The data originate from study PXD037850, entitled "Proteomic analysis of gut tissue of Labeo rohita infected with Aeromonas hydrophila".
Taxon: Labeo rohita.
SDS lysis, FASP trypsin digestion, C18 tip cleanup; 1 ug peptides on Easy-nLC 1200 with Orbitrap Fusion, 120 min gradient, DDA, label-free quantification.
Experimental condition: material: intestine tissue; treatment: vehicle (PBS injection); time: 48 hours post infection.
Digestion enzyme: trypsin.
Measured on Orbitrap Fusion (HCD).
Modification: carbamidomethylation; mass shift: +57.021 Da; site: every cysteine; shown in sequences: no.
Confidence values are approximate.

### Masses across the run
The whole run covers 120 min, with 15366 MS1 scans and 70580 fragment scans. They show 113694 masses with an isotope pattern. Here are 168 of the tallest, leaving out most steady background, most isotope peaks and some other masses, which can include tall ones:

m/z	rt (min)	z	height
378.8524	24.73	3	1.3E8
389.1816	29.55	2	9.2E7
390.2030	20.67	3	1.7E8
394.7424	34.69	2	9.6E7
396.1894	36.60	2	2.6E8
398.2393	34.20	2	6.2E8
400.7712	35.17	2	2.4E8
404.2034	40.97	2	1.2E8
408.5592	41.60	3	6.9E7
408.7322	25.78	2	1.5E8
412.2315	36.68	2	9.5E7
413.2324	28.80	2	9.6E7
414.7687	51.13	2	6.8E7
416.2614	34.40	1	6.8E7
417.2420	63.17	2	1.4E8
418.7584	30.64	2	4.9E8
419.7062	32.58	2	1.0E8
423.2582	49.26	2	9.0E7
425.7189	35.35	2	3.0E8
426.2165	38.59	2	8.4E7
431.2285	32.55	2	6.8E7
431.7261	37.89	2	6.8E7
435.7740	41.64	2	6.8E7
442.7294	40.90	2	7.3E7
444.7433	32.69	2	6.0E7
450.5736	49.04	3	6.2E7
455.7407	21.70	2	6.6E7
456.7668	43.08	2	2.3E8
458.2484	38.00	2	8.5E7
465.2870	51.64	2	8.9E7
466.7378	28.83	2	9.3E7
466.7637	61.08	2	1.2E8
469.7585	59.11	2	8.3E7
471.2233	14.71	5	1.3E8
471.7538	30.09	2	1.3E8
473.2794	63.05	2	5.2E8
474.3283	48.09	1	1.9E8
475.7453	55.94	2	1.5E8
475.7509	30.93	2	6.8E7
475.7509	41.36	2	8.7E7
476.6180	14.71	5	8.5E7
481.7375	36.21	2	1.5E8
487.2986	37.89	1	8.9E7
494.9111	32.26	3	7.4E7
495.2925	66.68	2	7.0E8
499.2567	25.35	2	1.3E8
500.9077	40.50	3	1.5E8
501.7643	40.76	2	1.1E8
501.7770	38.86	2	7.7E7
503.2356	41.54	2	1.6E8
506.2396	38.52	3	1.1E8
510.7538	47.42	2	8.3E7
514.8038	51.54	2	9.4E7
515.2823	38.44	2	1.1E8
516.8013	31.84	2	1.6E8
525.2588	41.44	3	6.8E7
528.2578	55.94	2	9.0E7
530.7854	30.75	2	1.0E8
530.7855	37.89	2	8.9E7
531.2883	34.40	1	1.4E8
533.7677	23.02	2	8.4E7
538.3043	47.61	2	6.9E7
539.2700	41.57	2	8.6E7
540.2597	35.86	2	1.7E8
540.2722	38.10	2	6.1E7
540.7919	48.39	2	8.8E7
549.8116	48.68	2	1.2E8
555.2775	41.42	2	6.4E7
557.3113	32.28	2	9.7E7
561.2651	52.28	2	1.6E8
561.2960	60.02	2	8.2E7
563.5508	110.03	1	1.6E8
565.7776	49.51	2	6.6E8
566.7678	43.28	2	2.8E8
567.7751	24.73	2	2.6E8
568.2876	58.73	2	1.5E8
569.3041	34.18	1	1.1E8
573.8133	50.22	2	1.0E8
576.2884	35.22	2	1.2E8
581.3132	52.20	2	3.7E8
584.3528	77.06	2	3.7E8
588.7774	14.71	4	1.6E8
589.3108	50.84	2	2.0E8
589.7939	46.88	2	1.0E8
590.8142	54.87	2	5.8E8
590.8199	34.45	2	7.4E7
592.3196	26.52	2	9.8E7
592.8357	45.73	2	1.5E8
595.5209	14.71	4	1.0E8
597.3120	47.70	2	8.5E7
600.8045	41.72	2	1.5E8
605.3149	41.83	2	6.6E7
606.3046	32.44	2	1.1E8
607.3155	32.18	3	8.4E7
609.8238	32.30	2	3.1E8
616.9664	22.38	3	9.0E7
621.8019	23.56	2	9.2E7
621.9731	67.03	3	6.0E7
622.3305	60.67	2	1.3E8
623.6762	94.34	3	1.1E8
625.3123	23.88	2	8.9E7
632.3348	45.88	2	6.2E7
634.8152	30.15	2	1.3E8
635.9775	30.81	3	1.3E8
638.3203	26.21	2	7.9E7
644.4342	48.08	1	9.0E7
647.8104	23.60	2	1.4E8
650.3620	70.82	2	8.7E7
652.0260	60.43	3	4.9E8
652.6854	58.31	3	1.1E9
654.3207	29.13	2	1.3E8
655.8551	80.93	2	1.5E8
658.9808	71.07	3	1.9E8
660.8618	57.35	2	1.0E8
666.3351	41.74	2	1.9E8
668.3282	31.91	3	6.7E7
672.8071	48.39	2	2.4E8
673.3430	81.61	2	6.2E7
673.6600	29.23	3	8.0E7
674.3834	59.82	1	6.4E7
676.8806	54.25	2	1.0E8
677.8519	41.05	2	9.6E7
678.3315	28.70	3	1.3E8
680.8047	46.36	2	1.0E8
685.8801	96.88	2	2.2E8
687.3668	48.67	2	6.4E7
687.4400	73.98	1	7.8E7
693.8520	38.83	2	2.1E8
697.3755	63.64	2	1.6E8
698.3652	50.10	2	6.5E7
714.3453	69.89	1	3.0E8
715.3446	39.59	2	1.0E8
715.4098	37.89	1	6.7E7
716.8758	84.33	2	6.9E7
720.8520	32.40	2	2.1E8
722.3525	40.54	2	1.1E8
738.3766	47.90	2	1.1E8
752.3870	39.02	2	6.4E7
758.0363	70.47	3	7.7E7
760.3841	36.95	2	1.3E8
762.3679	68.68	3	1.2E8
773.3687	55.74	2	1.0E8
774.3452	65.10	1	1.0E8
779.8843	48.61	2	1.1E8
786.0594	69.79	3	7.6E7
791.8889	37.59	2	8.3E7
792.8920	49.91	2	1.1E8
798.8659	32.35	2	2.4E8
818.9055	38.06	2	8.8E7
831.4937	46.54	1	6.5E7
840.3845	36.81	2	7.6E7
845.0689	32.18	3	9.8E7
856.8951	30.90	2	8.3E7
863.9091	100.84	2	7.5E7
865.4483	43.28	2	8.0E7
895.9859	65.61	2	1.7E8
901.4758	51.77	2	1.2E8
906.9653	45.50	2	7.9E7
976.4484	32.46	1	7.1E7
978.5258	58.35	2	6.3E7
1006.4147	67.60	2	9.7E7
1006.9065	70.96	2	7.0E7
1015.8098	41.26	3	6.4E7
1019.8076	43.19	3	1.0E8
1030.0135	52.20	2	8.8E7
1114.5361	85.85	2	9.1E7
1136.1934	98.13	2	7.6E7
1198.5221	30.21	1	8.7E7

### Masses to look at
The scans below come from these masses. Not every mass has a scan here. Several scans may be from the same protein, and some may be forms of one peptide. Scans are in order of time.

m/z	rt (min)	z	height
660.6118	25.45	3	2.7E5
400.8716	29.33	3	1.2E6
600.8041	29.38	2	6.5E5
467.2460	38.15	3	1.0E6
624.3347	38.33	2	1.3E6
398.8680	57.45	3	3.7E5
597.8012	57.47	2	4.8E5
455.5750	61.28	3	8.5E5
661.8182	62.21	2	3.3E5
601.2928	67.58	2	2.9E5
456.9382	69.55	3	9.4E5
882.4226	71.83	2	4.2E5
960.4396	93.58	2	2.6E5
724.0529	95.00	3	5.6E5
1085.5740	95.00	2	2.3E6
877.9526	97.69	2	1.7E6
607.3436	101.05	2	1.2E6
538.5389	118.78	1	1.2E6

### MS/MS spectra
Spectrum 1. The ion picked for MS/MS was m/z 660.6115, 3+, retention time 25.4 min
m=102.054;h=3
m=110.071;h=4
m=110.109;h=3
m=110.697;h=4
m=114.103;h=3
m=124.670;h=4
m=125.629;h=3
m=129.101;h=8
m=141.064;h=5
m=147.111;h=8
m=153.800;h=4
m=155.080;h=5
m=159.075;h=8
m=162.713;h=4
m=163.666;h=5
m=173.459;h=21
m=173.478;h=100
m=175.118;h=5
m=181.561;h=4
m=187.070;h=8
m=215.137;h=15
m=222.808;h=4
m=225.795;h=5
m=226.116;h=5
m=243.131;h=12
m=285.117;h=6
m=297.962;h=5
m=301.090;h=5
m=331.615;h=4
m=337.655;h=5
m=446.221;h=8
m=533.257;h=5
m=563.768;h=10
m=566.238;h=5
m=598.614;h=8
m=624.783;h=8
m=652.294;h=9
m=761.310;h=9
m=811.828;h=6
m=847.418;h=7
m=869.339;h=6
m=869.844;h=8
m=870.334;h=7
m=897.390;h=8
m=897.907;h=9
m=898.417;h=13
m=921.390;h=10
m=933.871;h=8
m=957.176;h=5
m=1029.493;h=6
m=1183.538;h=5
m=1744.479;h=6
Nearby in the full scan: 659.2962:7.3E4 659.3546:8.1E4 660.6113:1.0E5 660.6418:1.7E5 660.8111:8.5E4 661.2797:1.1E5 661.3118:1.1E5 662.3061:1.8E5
Likeliest peptide: IEDTGEEDEDGEKSPSDK (fairly high)
Fragment annotation: 102.054 = immonium E, 129.101 = y1-H2O, 147.111 = y1, 215.137 = a2, 243.131 = b2, 446.221 = y4, 533.257 = y5, 761.310 = y14^2, 811.828 = y15^2, 847.418 = y8, 869.339 = y16^2, 869.844 = y16^2 13C, 933.871 = y17^2

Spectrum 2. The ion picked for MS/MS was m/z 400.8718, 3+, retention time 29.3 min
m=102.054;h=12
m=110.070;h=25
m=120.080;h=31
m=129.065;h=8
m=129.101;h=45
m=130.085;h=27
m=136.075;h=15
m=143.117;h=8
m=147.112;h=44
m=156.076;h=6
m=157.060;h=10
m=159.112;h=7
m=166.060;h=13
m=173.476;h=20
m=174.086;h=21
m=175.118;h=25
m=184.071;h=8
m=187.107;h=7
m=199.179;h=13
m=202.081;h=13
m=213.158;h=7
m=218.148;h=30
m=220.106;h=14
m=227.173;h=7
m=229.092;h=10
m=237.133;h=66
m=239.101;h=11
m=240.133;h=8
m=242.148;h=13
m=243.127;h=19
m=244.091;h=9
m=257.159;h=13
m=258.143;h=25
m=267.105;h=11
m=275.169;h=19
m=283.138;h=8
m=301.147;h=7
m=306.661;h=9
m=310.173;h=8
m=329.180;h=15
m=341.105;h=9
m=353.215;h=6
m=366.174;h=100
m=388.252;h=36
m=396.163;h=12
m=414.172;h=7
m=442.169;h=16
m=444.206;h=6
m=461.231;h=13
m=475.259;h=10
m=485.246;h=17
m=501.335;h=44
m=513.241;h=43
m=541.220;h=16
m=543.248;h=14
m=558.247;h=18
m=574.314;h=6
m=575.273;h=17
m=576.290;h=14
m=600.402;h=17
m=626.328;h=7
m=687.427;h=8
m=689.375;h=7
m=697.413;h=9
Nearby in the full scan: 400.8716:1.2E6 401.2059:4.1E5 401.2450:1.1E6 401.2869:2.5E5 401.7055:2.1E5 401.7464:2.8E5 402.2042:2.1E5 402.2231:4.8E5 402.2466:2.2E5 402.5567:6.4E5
Likeliest peptide: VHEFLNNEAK (high)
Fragment annotation: 102.054 = immonium E, 110.070 = immonium H, 120.080 = immonium F, 129.101 = y1-H2O, 130.085 = y1-NH3, 147.112 = y1, 218.148 = y2, 237.133 = b2, 329.180 = y3-H2O, 366.174 = b3, 396.163 = internal HEF-H2O, 414.172 = internal HEF, 444.206 = y4-NH3, 461.231 = y4, 485.246 = a4, 513.241 = b4, 558.247 = y5-NH3, 575.273 = y5, 626.328 = b5

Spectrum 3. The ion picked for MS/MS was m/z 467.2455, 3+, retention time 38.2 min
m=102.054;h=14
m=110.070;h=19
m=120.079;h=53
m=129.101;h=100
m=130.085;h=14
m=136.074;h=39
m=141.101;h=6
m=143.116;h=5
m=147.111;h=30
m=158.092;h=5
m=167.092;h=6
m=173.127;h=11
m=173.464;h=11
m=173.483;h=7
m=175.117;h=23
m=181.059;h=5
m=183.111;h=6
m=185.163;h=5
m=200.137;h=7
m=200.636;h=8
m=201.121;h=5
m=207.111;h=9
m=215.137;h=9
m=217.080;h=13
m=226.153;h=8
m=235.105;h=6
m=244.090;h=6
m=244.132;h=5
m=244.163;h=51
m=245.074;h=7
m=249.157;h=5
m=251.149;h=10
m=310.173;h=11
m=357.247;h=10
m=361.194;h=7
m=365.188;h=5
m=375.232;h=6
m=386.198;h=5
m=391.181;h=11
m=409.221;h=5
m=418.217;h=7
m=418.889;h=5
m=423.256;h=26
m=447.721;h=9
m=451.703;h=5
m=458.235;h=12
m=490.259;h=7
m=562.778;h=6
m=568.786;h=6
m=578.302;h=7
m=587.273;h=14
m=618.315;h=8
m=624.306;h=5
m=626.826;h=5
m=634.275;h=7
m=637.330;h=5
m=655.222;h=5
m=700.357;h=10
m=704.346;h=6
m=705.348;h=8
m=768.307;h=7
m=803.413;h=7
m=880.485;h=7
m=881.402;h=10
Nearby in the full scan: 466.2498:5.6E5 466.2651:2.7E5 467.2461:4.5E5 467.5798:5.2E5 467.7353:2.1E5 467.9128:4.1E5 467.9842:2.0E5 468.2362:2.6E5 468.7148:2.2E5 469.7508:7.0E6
Likeliest peptide: FKDEDGTHLLPK (high)
Fragment annotation: 102.054 = immonium E, 110.070 = immonium H, 120.079 = immonium F, 129.101 = y1-H2O, 130.085 = y1-NH3, 147.111 = y1, 226.153 = y2-H2O, 244.163 = y2, 357.247 = y3, 418.217 = y11^3, 562.778 = y10^2, 618.315 = y11-NH3^2, 626.826 = y11^2, 700.357 = precursor^2, 880.485 = y8
Likely also present: IHNVNISQDSIR (3+, m/z 465.92): 175.117 = y1, 251.149 = b2, 365.188 = b3, 375.232 = y3, 490.259 = y4, 578.302 = b5, 705.348 = y6

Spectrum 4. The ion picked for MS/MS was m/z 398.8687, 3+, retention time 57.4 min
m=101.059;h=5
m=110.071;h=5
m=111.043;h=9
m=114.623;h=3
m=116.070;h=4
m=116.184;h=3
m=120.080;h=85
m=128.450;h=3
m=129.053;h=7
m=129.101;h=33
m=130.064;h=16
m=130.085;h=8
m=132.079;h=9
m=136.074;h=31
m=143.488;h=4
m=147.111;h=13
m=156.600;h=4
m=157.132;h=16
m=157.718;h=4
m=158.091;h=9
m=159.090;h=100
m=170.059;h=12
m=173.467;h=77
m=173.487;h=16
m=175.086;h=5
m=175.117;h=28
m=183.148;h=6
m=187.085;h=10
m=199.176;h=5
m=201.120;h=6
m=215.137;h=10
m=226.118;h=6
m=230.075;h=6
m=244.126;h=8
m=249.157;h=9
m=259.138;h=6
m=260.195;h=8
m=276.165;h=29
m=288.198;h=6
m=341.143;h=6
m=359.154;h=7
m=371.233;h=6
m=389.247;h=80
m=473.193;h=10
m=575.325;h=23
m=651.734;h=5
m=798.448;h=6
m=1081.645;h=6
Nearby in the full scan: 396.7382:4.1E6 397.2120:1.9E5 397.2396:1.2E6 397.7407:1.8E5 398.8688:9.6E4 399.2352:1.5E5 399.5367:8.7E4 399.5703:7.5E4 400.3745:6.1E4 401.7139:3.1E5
Likeliest peptide: DKDNFWLTR (high)
Fragment annotation: 120.080 = immonium F, 158.091 = y1-NH3, 159.090 = immonium W, 175.117 = y1, 215.137 = internal LT, 226.118 = b2-H2O, 230.075 = internal DN, 244.126 = b2, 259.138 = y2-NH3, 276.165 = y2, 341.143 = b3-H2O, 359.154 = b3, 371.233 = y3-H2O, 389.247 = y3, 473.193 = b4, 575.325 = y4

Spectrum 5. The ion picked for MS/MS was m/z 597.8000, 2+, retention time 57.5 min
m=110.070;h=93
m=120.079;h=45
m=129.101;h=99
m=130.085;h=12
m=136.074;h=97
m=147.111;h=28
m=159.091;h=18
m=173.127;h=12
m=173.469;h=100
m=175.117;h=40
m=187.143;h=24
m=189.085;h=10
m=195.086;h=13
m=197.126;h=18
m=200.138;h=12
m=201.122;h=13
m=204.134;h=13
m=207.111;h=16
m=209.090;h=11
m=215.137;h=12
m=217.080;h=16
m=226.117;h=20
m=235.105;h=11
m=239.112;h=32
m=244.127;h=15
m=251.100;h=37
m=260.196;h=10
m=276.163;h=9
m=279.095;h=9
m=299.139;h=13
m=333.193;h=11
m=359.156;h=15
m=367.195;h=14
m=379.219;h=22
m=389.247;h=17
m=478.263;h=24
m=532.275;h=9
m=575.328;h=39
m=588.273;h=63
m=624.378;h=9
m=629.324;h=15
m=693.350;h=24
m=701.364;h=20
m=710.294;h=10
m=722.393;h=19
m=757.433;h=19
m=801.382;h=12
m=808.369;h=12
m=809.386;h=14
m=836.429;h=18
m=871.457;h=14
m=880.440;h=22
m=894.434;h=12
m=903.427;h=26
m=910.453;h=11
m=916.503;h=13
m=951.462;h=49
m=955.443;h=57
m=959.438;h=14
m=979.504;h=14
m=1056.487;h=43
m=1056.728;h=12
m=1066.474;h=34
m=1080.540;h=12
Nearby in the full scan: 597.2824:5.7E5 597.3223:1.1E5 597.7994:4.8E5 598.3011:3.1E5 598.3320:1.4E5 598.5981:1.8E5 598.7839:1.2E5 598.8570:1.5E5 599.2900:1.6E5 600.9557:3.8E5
Same neutral mass as scan 4, in a different charge state and at about the same time. The peaks in common include scan 4's b2, b3, y1, y2, y3 and y4.
Likeliest peptide: DKDNFWLTR (high)
Fragment annotation: 120.079 = immonium F, 159.091 = immonium W, 175.117 = y1, 226.117 = b2-H2O, 244.127 = b2, 276.163 = y2, 359.156 = b3, 389.247 = y3, 575.328 = y4, 722.393 = y5, 836.429 = y6, 951.462 = y7

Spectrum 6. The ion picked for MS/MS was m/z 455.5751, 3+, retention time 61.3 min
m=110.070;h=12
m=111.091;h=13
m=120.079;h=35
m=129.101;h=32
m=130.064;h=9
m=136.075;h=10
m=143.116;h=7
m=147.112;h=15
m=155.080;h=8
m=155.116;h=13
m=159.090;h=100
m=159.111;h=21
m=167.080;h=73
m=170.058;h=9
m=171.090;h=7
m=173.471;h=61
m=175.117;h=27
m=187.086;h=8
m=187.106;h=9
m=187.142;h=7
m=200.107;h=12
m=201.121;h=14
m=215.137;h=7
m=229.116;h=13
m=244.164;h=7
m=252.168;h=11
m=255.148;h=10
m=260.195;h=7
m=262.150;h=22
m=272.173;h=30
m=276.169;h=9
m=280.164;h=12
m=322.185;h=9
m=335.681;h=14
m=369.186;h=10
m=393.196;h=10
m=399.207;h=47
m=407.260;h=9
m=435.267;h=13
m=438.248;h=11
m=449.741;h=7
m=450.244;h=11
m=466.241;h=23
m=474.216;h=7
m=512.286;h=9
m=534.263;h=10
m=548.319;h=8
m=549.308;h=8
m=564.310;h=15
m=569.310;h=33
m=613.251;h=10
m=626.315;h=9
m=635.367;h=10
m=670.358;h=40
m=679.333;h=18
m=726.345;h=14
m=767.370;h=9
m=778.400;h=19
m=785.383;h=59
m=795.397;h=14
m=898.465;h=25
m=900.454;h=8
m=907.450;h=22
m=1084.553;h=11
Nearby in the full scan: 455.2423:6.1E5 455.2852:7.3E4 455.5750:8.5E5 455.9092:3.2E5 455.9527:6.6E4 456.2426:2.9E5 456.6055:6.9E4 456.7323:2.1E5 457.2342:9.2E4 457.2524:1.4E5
Likeliest peptide: LTDKEVDELFR (high)
Fragment annotation: 120.079 = immonium F, 175.117 = y1, 187.142 = a2, 215.137 = b2, 322.185 = y2, 435.267 = y3, 564.310 = y4, 626.315 = y10^2, 679.333 = y5, 778.400 = y6, 907.450 = y7

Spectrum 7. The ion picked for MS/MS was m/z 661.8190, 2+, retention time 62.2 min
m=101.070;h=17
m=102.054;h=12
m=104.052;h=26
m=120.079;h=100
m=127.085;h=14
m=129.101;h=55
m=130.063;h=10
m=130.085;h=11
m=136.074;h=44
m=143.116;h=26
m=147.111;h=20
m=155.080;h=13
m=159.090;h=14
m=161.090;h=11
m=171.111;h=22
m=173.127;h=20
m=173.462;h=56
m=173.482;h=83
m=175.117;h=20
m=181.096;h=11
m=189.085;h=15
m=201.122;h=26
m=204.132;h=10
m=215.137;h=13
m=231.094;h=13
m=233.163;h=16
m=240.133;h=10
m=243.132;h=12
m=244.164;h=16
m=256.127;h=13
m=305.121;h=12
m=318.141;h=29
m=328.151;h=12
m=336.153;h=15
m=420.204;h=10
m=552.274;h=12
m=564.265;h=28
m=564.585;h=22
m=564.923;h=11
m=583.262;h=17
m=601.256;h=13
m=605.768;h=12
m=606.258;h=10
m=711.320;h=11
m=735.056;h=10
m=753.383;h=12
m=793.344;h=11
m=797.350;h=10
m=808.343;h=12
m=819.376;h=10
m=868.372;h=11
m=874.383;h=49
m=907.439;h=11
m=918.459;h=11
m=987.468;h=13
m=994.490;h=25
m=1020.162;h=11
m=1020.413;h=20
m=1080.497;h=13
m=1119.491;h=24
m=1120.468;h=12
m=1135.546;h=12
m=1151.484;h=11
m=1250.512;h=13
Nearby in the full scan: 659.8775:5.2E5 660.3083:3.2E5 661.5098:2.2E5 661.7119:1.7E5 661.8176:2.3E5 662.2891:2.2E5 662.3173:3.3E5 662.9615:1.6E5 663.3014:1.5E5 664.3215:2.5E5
Likeliest peptide: TSFLYQYTDGK (high)
Fragment annotation: 101.070 = immonium Q, 120.079 = immonium F, 129.101 = y1-H2O, 130.085 = y1-NH3, 136.074 = immonium Y, 147.111 = y1, 161.090 = a2, 189.085 = b2, 204.132 = y2, 318.141 = b3-H2O, 336.153 = b3, 420.204 = y4, 552.274 = internal FLYQ, 583.262 = y5, 711.320 = y6, 874.383 = y7, 987.468 = y8, 1119.491 = b9

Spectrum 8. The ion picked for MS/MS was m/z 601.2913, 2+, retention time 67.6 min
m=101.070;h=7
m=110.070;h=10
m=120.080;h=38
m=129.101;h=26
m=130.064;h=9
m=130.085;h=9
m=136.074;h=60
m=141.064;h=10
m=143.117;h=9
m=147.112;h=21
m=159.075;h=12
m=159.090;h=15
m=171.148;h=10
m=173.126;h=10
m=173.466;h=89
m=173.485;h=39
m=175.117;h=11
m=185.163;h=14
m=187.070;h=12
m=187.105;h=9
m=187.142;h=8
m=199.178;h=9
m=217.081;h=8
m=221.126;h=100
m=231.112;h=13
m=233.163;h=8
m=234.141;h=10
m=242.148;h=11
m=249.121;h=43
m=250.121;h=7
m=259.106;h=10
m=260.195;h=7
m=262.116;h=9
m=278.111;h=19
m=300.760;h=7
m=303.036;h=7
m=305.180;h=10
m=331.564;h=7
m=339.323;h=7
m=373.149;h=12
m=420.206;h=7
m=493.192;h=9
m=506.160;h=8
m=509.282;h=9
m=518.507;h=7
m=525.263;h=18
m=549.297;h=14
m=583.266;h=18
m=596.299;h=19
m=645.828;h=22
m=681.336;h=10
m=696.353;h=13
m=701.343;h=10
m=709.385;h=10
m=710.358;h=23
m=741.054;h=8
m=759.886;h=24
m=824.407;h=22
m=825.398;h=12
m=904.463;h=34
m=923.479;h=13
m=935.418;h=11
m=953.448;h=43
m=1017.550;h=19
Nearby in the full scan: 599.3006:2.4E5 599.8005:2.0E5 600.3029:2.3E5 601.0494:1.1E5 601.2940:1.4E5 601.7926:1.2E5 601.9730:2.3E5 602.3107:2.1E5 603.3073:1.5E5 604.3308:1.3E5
Likeliest peptide: TFEDIASGFSK (high)
Fragment annotation: 120.080 = immonium F, 129.101 = y1-H2O, 130.085 = y1-NH3, 147.112 = y1, 221.126 = a2, 231.112 = b2-H2O, 234.141 = y2, 249.121 = b2, 493.192 = b4, 525.263 = y5, 596.299 = y6, 709.385 = y7, 824.407 = y8, 953.448 = y9

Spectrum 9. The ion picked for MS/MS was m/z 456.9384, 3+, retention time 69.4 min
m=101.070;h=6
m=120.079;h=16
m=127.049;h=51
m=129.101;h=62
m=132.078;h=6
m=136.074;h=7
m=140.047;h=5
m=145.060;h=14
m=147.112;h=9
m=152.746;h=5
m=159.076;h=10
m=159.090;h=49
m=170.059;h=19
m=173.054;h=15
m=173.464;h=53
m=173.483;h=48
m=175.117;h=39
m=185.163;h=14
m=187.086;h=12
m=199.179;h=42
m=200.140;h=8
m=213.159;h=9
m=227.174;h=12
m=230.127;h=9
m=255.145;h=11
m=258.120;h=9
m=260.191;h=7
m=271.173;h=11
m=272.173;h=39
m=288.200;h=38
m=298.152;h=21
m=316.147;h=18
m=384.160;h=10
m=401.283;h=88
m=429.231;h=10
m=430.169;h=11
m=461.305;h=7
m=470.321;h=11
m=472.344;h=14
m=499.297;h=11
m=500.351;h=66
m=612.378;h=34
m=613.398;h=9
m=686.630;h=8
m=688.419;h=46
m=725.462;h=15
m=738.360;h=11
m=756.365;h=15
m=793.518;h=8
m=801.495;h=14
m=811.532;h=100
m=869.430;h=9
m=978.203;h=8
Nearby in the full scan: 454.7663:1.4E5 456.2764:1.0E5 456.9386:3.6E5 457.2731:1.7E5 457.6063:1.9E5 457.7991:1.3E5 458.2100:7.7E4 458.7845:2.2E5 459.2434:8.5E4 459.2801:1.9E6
Likeliest peptide: GDAWKPTLVILR (high)
Fragment annotation: 145.060 = a2, 159.090 = immonium W, 173.054 = b2, 175.117 = y1, 185.163 = internal LV-CO, 199.179 = internal IL-CO, 213.159 = internal LV, 227.174 = internal IL, 230.127 = internal AW-CO, 258.120 = internal AW, 271.173 = y2-NH3, 288.200 = y2, 401.283 = y3, 430.169 = b4, 470.321 = y8^2, 500.351 = y4, 756.365 = b7, 793.518 = y7-H2O, 811.532 = y7

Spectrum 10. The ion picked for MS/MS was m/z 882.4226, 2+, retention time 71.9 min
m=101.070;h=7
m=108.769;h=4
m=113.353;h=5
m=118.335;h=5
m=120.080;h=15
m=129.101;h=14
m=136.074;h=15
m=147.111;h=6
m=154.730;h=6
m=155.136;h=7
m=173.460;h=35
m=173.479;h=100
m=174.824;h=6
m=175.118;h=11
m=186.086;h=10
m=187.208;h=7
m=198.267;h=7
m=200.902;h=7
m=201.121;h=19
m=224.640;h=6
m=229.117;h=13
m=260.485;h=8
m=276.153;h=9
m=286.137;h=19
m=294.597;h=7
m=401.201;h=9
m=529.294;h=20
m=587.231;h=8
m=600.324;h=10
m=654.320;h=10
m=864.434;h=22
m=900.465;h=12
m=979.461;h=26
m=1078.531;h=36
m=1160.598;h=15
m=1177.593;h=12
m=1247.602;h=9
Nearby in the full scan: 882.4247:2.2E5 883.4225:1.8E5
Likeliest peptide: DLGADDVVDYTAGPVEK (high)
Fragment annotation: 129.101 = y1-H2O, 136.074 = immonium Y, 147.111 = y1, 201.121 = a2, 229.117 = b2, 276.153 = y2, 286.137 = b3, 529.294 = y5, 587.231 = b6, 600.324 = y6, 864.434 = y8, 979.461 = y9, 1078.531 = y10, 1177.593 = y11

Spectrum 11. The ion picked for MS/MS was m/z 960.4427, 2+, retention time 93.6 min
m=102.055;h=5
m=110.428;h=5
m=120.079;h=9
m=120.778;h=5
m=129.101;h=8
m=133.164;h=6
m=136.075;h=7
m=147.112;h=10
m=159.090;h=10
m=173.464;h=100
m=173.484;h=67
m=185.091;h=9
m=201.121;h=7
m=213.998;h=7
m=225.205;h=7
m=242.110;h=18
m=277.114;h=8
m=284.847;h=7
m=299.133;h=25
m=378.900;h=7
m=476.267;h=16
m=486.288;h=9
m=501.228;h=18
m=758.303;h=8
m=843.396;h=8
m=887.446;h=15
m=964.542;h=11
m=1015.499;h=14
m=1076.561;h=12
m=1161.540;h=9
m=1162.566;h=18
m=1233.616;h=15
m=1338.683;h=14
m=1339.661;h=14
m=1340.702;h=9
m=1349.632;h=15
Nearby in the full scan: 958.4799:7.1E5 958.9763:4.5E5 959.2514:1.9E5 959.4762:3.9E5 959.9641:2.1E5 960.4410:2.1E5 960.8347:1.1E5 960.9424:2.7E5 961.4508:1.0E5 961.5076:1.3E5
Likeliest peptide: [Acetyl]-AAGGSGEDAFQTFYTEVK (fairly high)
Fragment annotation: 102.055 = immonium E, 120.079 = immonium F, 129.101 = y1-H2O, 136.075 = immonium Y, 147.112 = y1, 185.091 = b2, 242.110 = b3, 299.133 = b4, 476.267 = y4, 758.303 = b9, 887.446 = y7, 1015.499 = y8, 1162.566 = y9, 1233.616 = y10

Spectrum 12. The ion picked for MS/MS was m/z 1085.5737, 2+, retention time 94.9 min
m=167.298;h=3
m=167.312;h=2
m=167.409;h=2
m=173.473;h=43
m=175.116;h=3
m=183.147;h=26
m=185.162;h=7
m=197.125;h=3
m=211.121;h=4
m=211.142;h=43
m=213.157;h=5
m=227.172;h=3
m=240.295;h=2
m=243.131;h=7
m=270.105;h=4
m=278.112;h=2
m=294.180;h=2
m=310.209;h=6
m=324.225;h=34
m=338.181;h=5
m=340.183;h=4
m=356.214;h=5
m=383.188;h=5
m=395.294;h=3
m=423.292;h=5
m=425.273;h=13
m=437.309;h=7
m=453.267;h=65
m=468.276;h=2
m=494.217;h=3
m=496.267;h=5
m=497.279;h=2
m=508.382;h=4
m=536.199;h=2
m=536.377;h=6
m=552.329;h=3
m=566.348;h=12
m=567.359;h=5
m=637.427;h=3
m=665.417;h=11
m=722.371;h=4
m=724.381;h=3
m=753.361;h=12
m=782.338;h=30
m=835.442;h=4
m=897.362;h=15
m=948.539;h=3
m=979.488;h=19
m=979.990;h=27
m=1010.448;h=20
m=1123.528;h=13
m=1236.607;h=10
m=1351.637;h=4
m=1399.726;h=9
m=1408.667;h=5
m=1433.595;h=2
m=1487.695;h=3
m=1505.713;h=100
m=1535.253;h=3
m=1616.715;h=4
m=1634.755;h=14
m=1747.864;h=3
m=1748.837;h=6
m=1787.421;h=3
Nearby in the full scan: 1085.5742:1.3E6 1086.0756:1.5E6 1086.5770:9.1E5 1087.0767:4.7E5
Likeliest peptide: LVPLLEPGDIIIDGGNSEYR (high)
Fragment annotation: 175.116 = y1, 183.147 = internal PL-CO, 185.162 = a2, 197.125 = internal VP, 211.142 = internal PL, 213.157 = b2, 227.172 = internal LL, 243.131 = internal LE, 270.105 = internal PGD, 310.209 = b3, 324.225 = internal PLL, 338.181 = y2, 340.183 = internal LEP, 356.214 = internal LLE, 383.188 = internal PGDI, 423.292 = b4, 453.267 = internal PLLE, 508.382 = a5, 536.377 = b5, 637.427 = a6, 665.417 = b6, 753.361 = y14^2, 782.338 = y7, 897.362 = y8, 979.488 = y18^2, 979.990 = y18^2 13C, 1010.448 = y9, 1123.528 = y10, 1236.607 = y11, 1351.637 = y12, 1408.667 = y13, 1487.695 = y14-H2O, 1505.713 = y14, 1634.755 = y15

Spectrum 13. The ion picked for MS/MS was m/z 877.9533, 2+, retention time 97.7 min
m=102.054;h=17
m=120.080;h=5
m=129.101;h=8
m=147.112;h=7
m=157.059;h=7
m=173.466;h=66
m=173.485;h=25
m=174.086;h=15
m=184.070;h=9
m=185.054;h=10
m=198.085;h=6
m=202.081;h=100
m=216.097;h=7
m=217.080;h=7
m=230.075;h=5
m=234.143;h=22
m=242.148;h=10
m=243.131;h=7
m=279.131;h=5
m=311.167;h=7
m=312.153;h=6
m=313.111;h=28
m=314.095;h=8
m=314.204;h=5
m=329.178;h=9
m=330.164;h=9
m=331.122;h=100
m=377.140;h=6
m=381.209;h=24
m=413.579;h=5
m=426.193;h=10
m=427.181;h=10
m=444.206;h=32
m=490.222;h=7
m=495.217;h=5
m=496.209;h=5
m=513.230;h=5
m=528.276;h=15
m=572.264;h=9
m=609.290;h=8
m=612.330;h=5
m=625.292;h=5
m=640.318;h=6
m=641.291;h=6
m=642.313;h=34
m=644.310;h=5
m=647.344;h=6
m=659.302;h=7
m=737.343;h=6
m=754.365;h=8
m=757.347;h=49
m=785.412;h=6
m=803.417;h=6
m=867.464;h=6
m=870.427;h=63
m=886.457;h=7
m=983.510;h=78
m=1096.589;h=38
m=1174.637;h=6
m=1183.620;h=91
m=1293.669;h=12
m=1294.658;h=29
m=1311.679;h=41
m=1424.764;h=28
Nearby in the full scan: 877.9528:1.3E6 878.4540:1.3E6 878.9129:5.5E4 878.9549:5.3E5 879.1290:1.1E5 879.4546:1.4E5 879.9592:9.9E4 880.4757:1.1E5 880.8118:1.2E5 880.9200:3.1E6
Likeliest peptide: NSELQSLLLDNFFSK (high)
Fragment annotation: 102.054 = immonium E, 120.080 = immonium F, 129.101 = y1-H2O, 147.112 = y1, 174.086 = a2, 184.070 = b2-H2O, 185.054 = b2-NH3, 198.085 = internal QS-H2O, 202.081 = b2, 216.097 = internal QS, 217.080 = internal SE, 230.075 = internal DN, 234.143 = y2, 242.148 = internal LQ, 243.131 = internal EL, 311.167 = internal LQS-H2O, 312.153 = internal SEL-H2O, 313.111 = b3-H2O, 314.095 = b3-NH3, 314.204 = internal SLL, 329.178 = internal LQS, 330.164 = internal SEL, 331.122 = b3, 377.140 = internal DNF, 381.209 = y3, 426.193 = b4-H2O, 427.181 = b4-NH3, 444.206 = b4, 490.222 = internal LDNF, 528.276 = y4, 572.264 = b5, 625.292 = y5-NH3, 641.291 = b6-H2O, 642.313 = y5, 647.344 = y11-H2O^2, 754.365 = b7-H2O, 757.347 = y6, 870.427 = y7, 983.510 = y8, 1096.589 = y9, 1183.620 = y10, 1293.669 = y11-H2O, 1294.658 = y11-NH3, 1311.679 = y11, 1424.764 = y12

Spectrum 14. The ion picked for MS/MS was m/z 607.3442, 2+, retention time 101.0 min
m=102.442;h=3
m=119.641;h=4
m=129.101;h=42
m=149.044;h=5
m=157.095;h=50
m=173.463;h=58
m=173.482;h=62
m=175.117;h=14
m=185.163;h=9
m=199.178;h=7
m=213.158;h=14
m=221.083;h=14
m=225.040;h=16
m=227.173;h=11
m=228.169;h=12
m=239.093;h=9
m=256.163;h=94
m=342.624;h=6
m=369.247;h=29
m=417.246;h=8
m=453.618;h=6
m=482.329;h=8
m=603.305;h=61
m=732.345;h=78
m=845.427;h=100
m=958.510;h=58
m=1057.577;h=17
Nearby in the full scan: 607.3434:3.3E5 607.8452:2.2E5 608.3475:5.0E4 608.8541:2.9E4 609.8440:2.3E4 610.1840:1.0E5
Likeliest peptide: GVVIELETTPR (low); else GVVEILETTPR (very low)
Fragment annotation under the best match: 129.101 = a2, 157.095 = b2, 175.117 = y1, 185.163 = internal VI-CO, 213.158 = internal VI, 228.169 = a3, 256.163 = b3, 369.247 = b4, 603.305 = y5, 845.427 = y7, 958.510 = y8, 1057.577 = y9

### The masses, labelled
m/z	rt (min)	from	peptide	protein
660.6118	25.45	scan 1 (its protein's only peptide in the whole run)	IEDTGEEDEDGEKSPSDK	protein disulfide-isomerase (A0ABQ8LF51) (rests on one peptide)
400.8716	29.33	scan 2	VHEFLNNEAK	6-phosphogluconate dehydrogenase, decarboxylating (A0ABQ8LG38)
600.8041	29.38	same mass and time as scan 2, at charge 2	VHEFLNNEAK	6-phosphogluconate dehydrogenase, decarboxylating (A0ABQ8LG38)
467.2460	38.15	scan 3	FKDEDGTHLLPK	6-phosphogluconate dehydrogenase, decarboxylating (A0ABQ8LG38)
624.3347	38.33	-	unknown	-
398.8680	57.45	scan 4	DKDNFWLTR	Actin-related 2 (A0A498N7G4)
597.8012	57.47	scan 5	DKDNFWLTR	Actin-related 2 (A0A498N7G4)
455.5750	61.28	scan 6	LTDKEVDELFR	Calmodulin-like protein 4 (A0A498MW89)
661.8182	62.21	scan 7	TSFLYQYTDGK	small monomeric GTPase (A0A498NT07)
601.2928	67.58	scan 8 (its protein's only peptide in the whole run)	TFEDIASGFSK	Cytochrome c oxidase subunit 6B1 (A0A498NBB5) (rests on one peptide)
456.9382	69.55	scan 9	GDAWKPTLVILR	Actin-related 2 3 complex subunit 1A (A0A498MF51)
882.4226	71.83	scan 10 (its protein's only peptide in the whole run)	DLGADDVVDYTAGPVEK	Enoyl reductase (ER) domain-containing protein (A0ABQ8LVD1) (rests on one peptide)
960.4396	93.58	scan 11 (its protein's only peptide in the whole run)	[Acetyl]-AAGGSGEDAFQTFYTEVK	DnaJ homolog subfamily C member 8 (A0A498M409) (rests on one peptide)
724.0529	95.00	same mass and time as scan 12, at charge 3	LVPLLEPGDIIIDGGNSEYR	6-phosphogluconate dehydrogenase, decarboxylating (A0ABQ8LG38)
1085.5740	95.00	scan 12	LVPLLEPGDIIIDGGNSEYR	6-phosphogluconate dehydrogenase, decarboxylating (A0ABQ8LG38)
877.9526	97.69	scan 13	NSELQSLLLDNFFSK	6-phosphogluconate dehydrogenase, decarboxylating (A0ABQ8LG38)
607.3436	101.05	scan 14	GVVIELETTPR (only a guess)	-
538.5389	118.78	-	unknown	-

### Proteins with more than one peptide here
- Scans 2, 3, 12 and 13: 4 peptides of 6-phosphogluconate dehydrogenase, decarboxylating (H4Q32_015648, A0ABQ8LG38). These scans cover residues 67-76, 116-135, 270-281 and 411-425 of its 511 residues.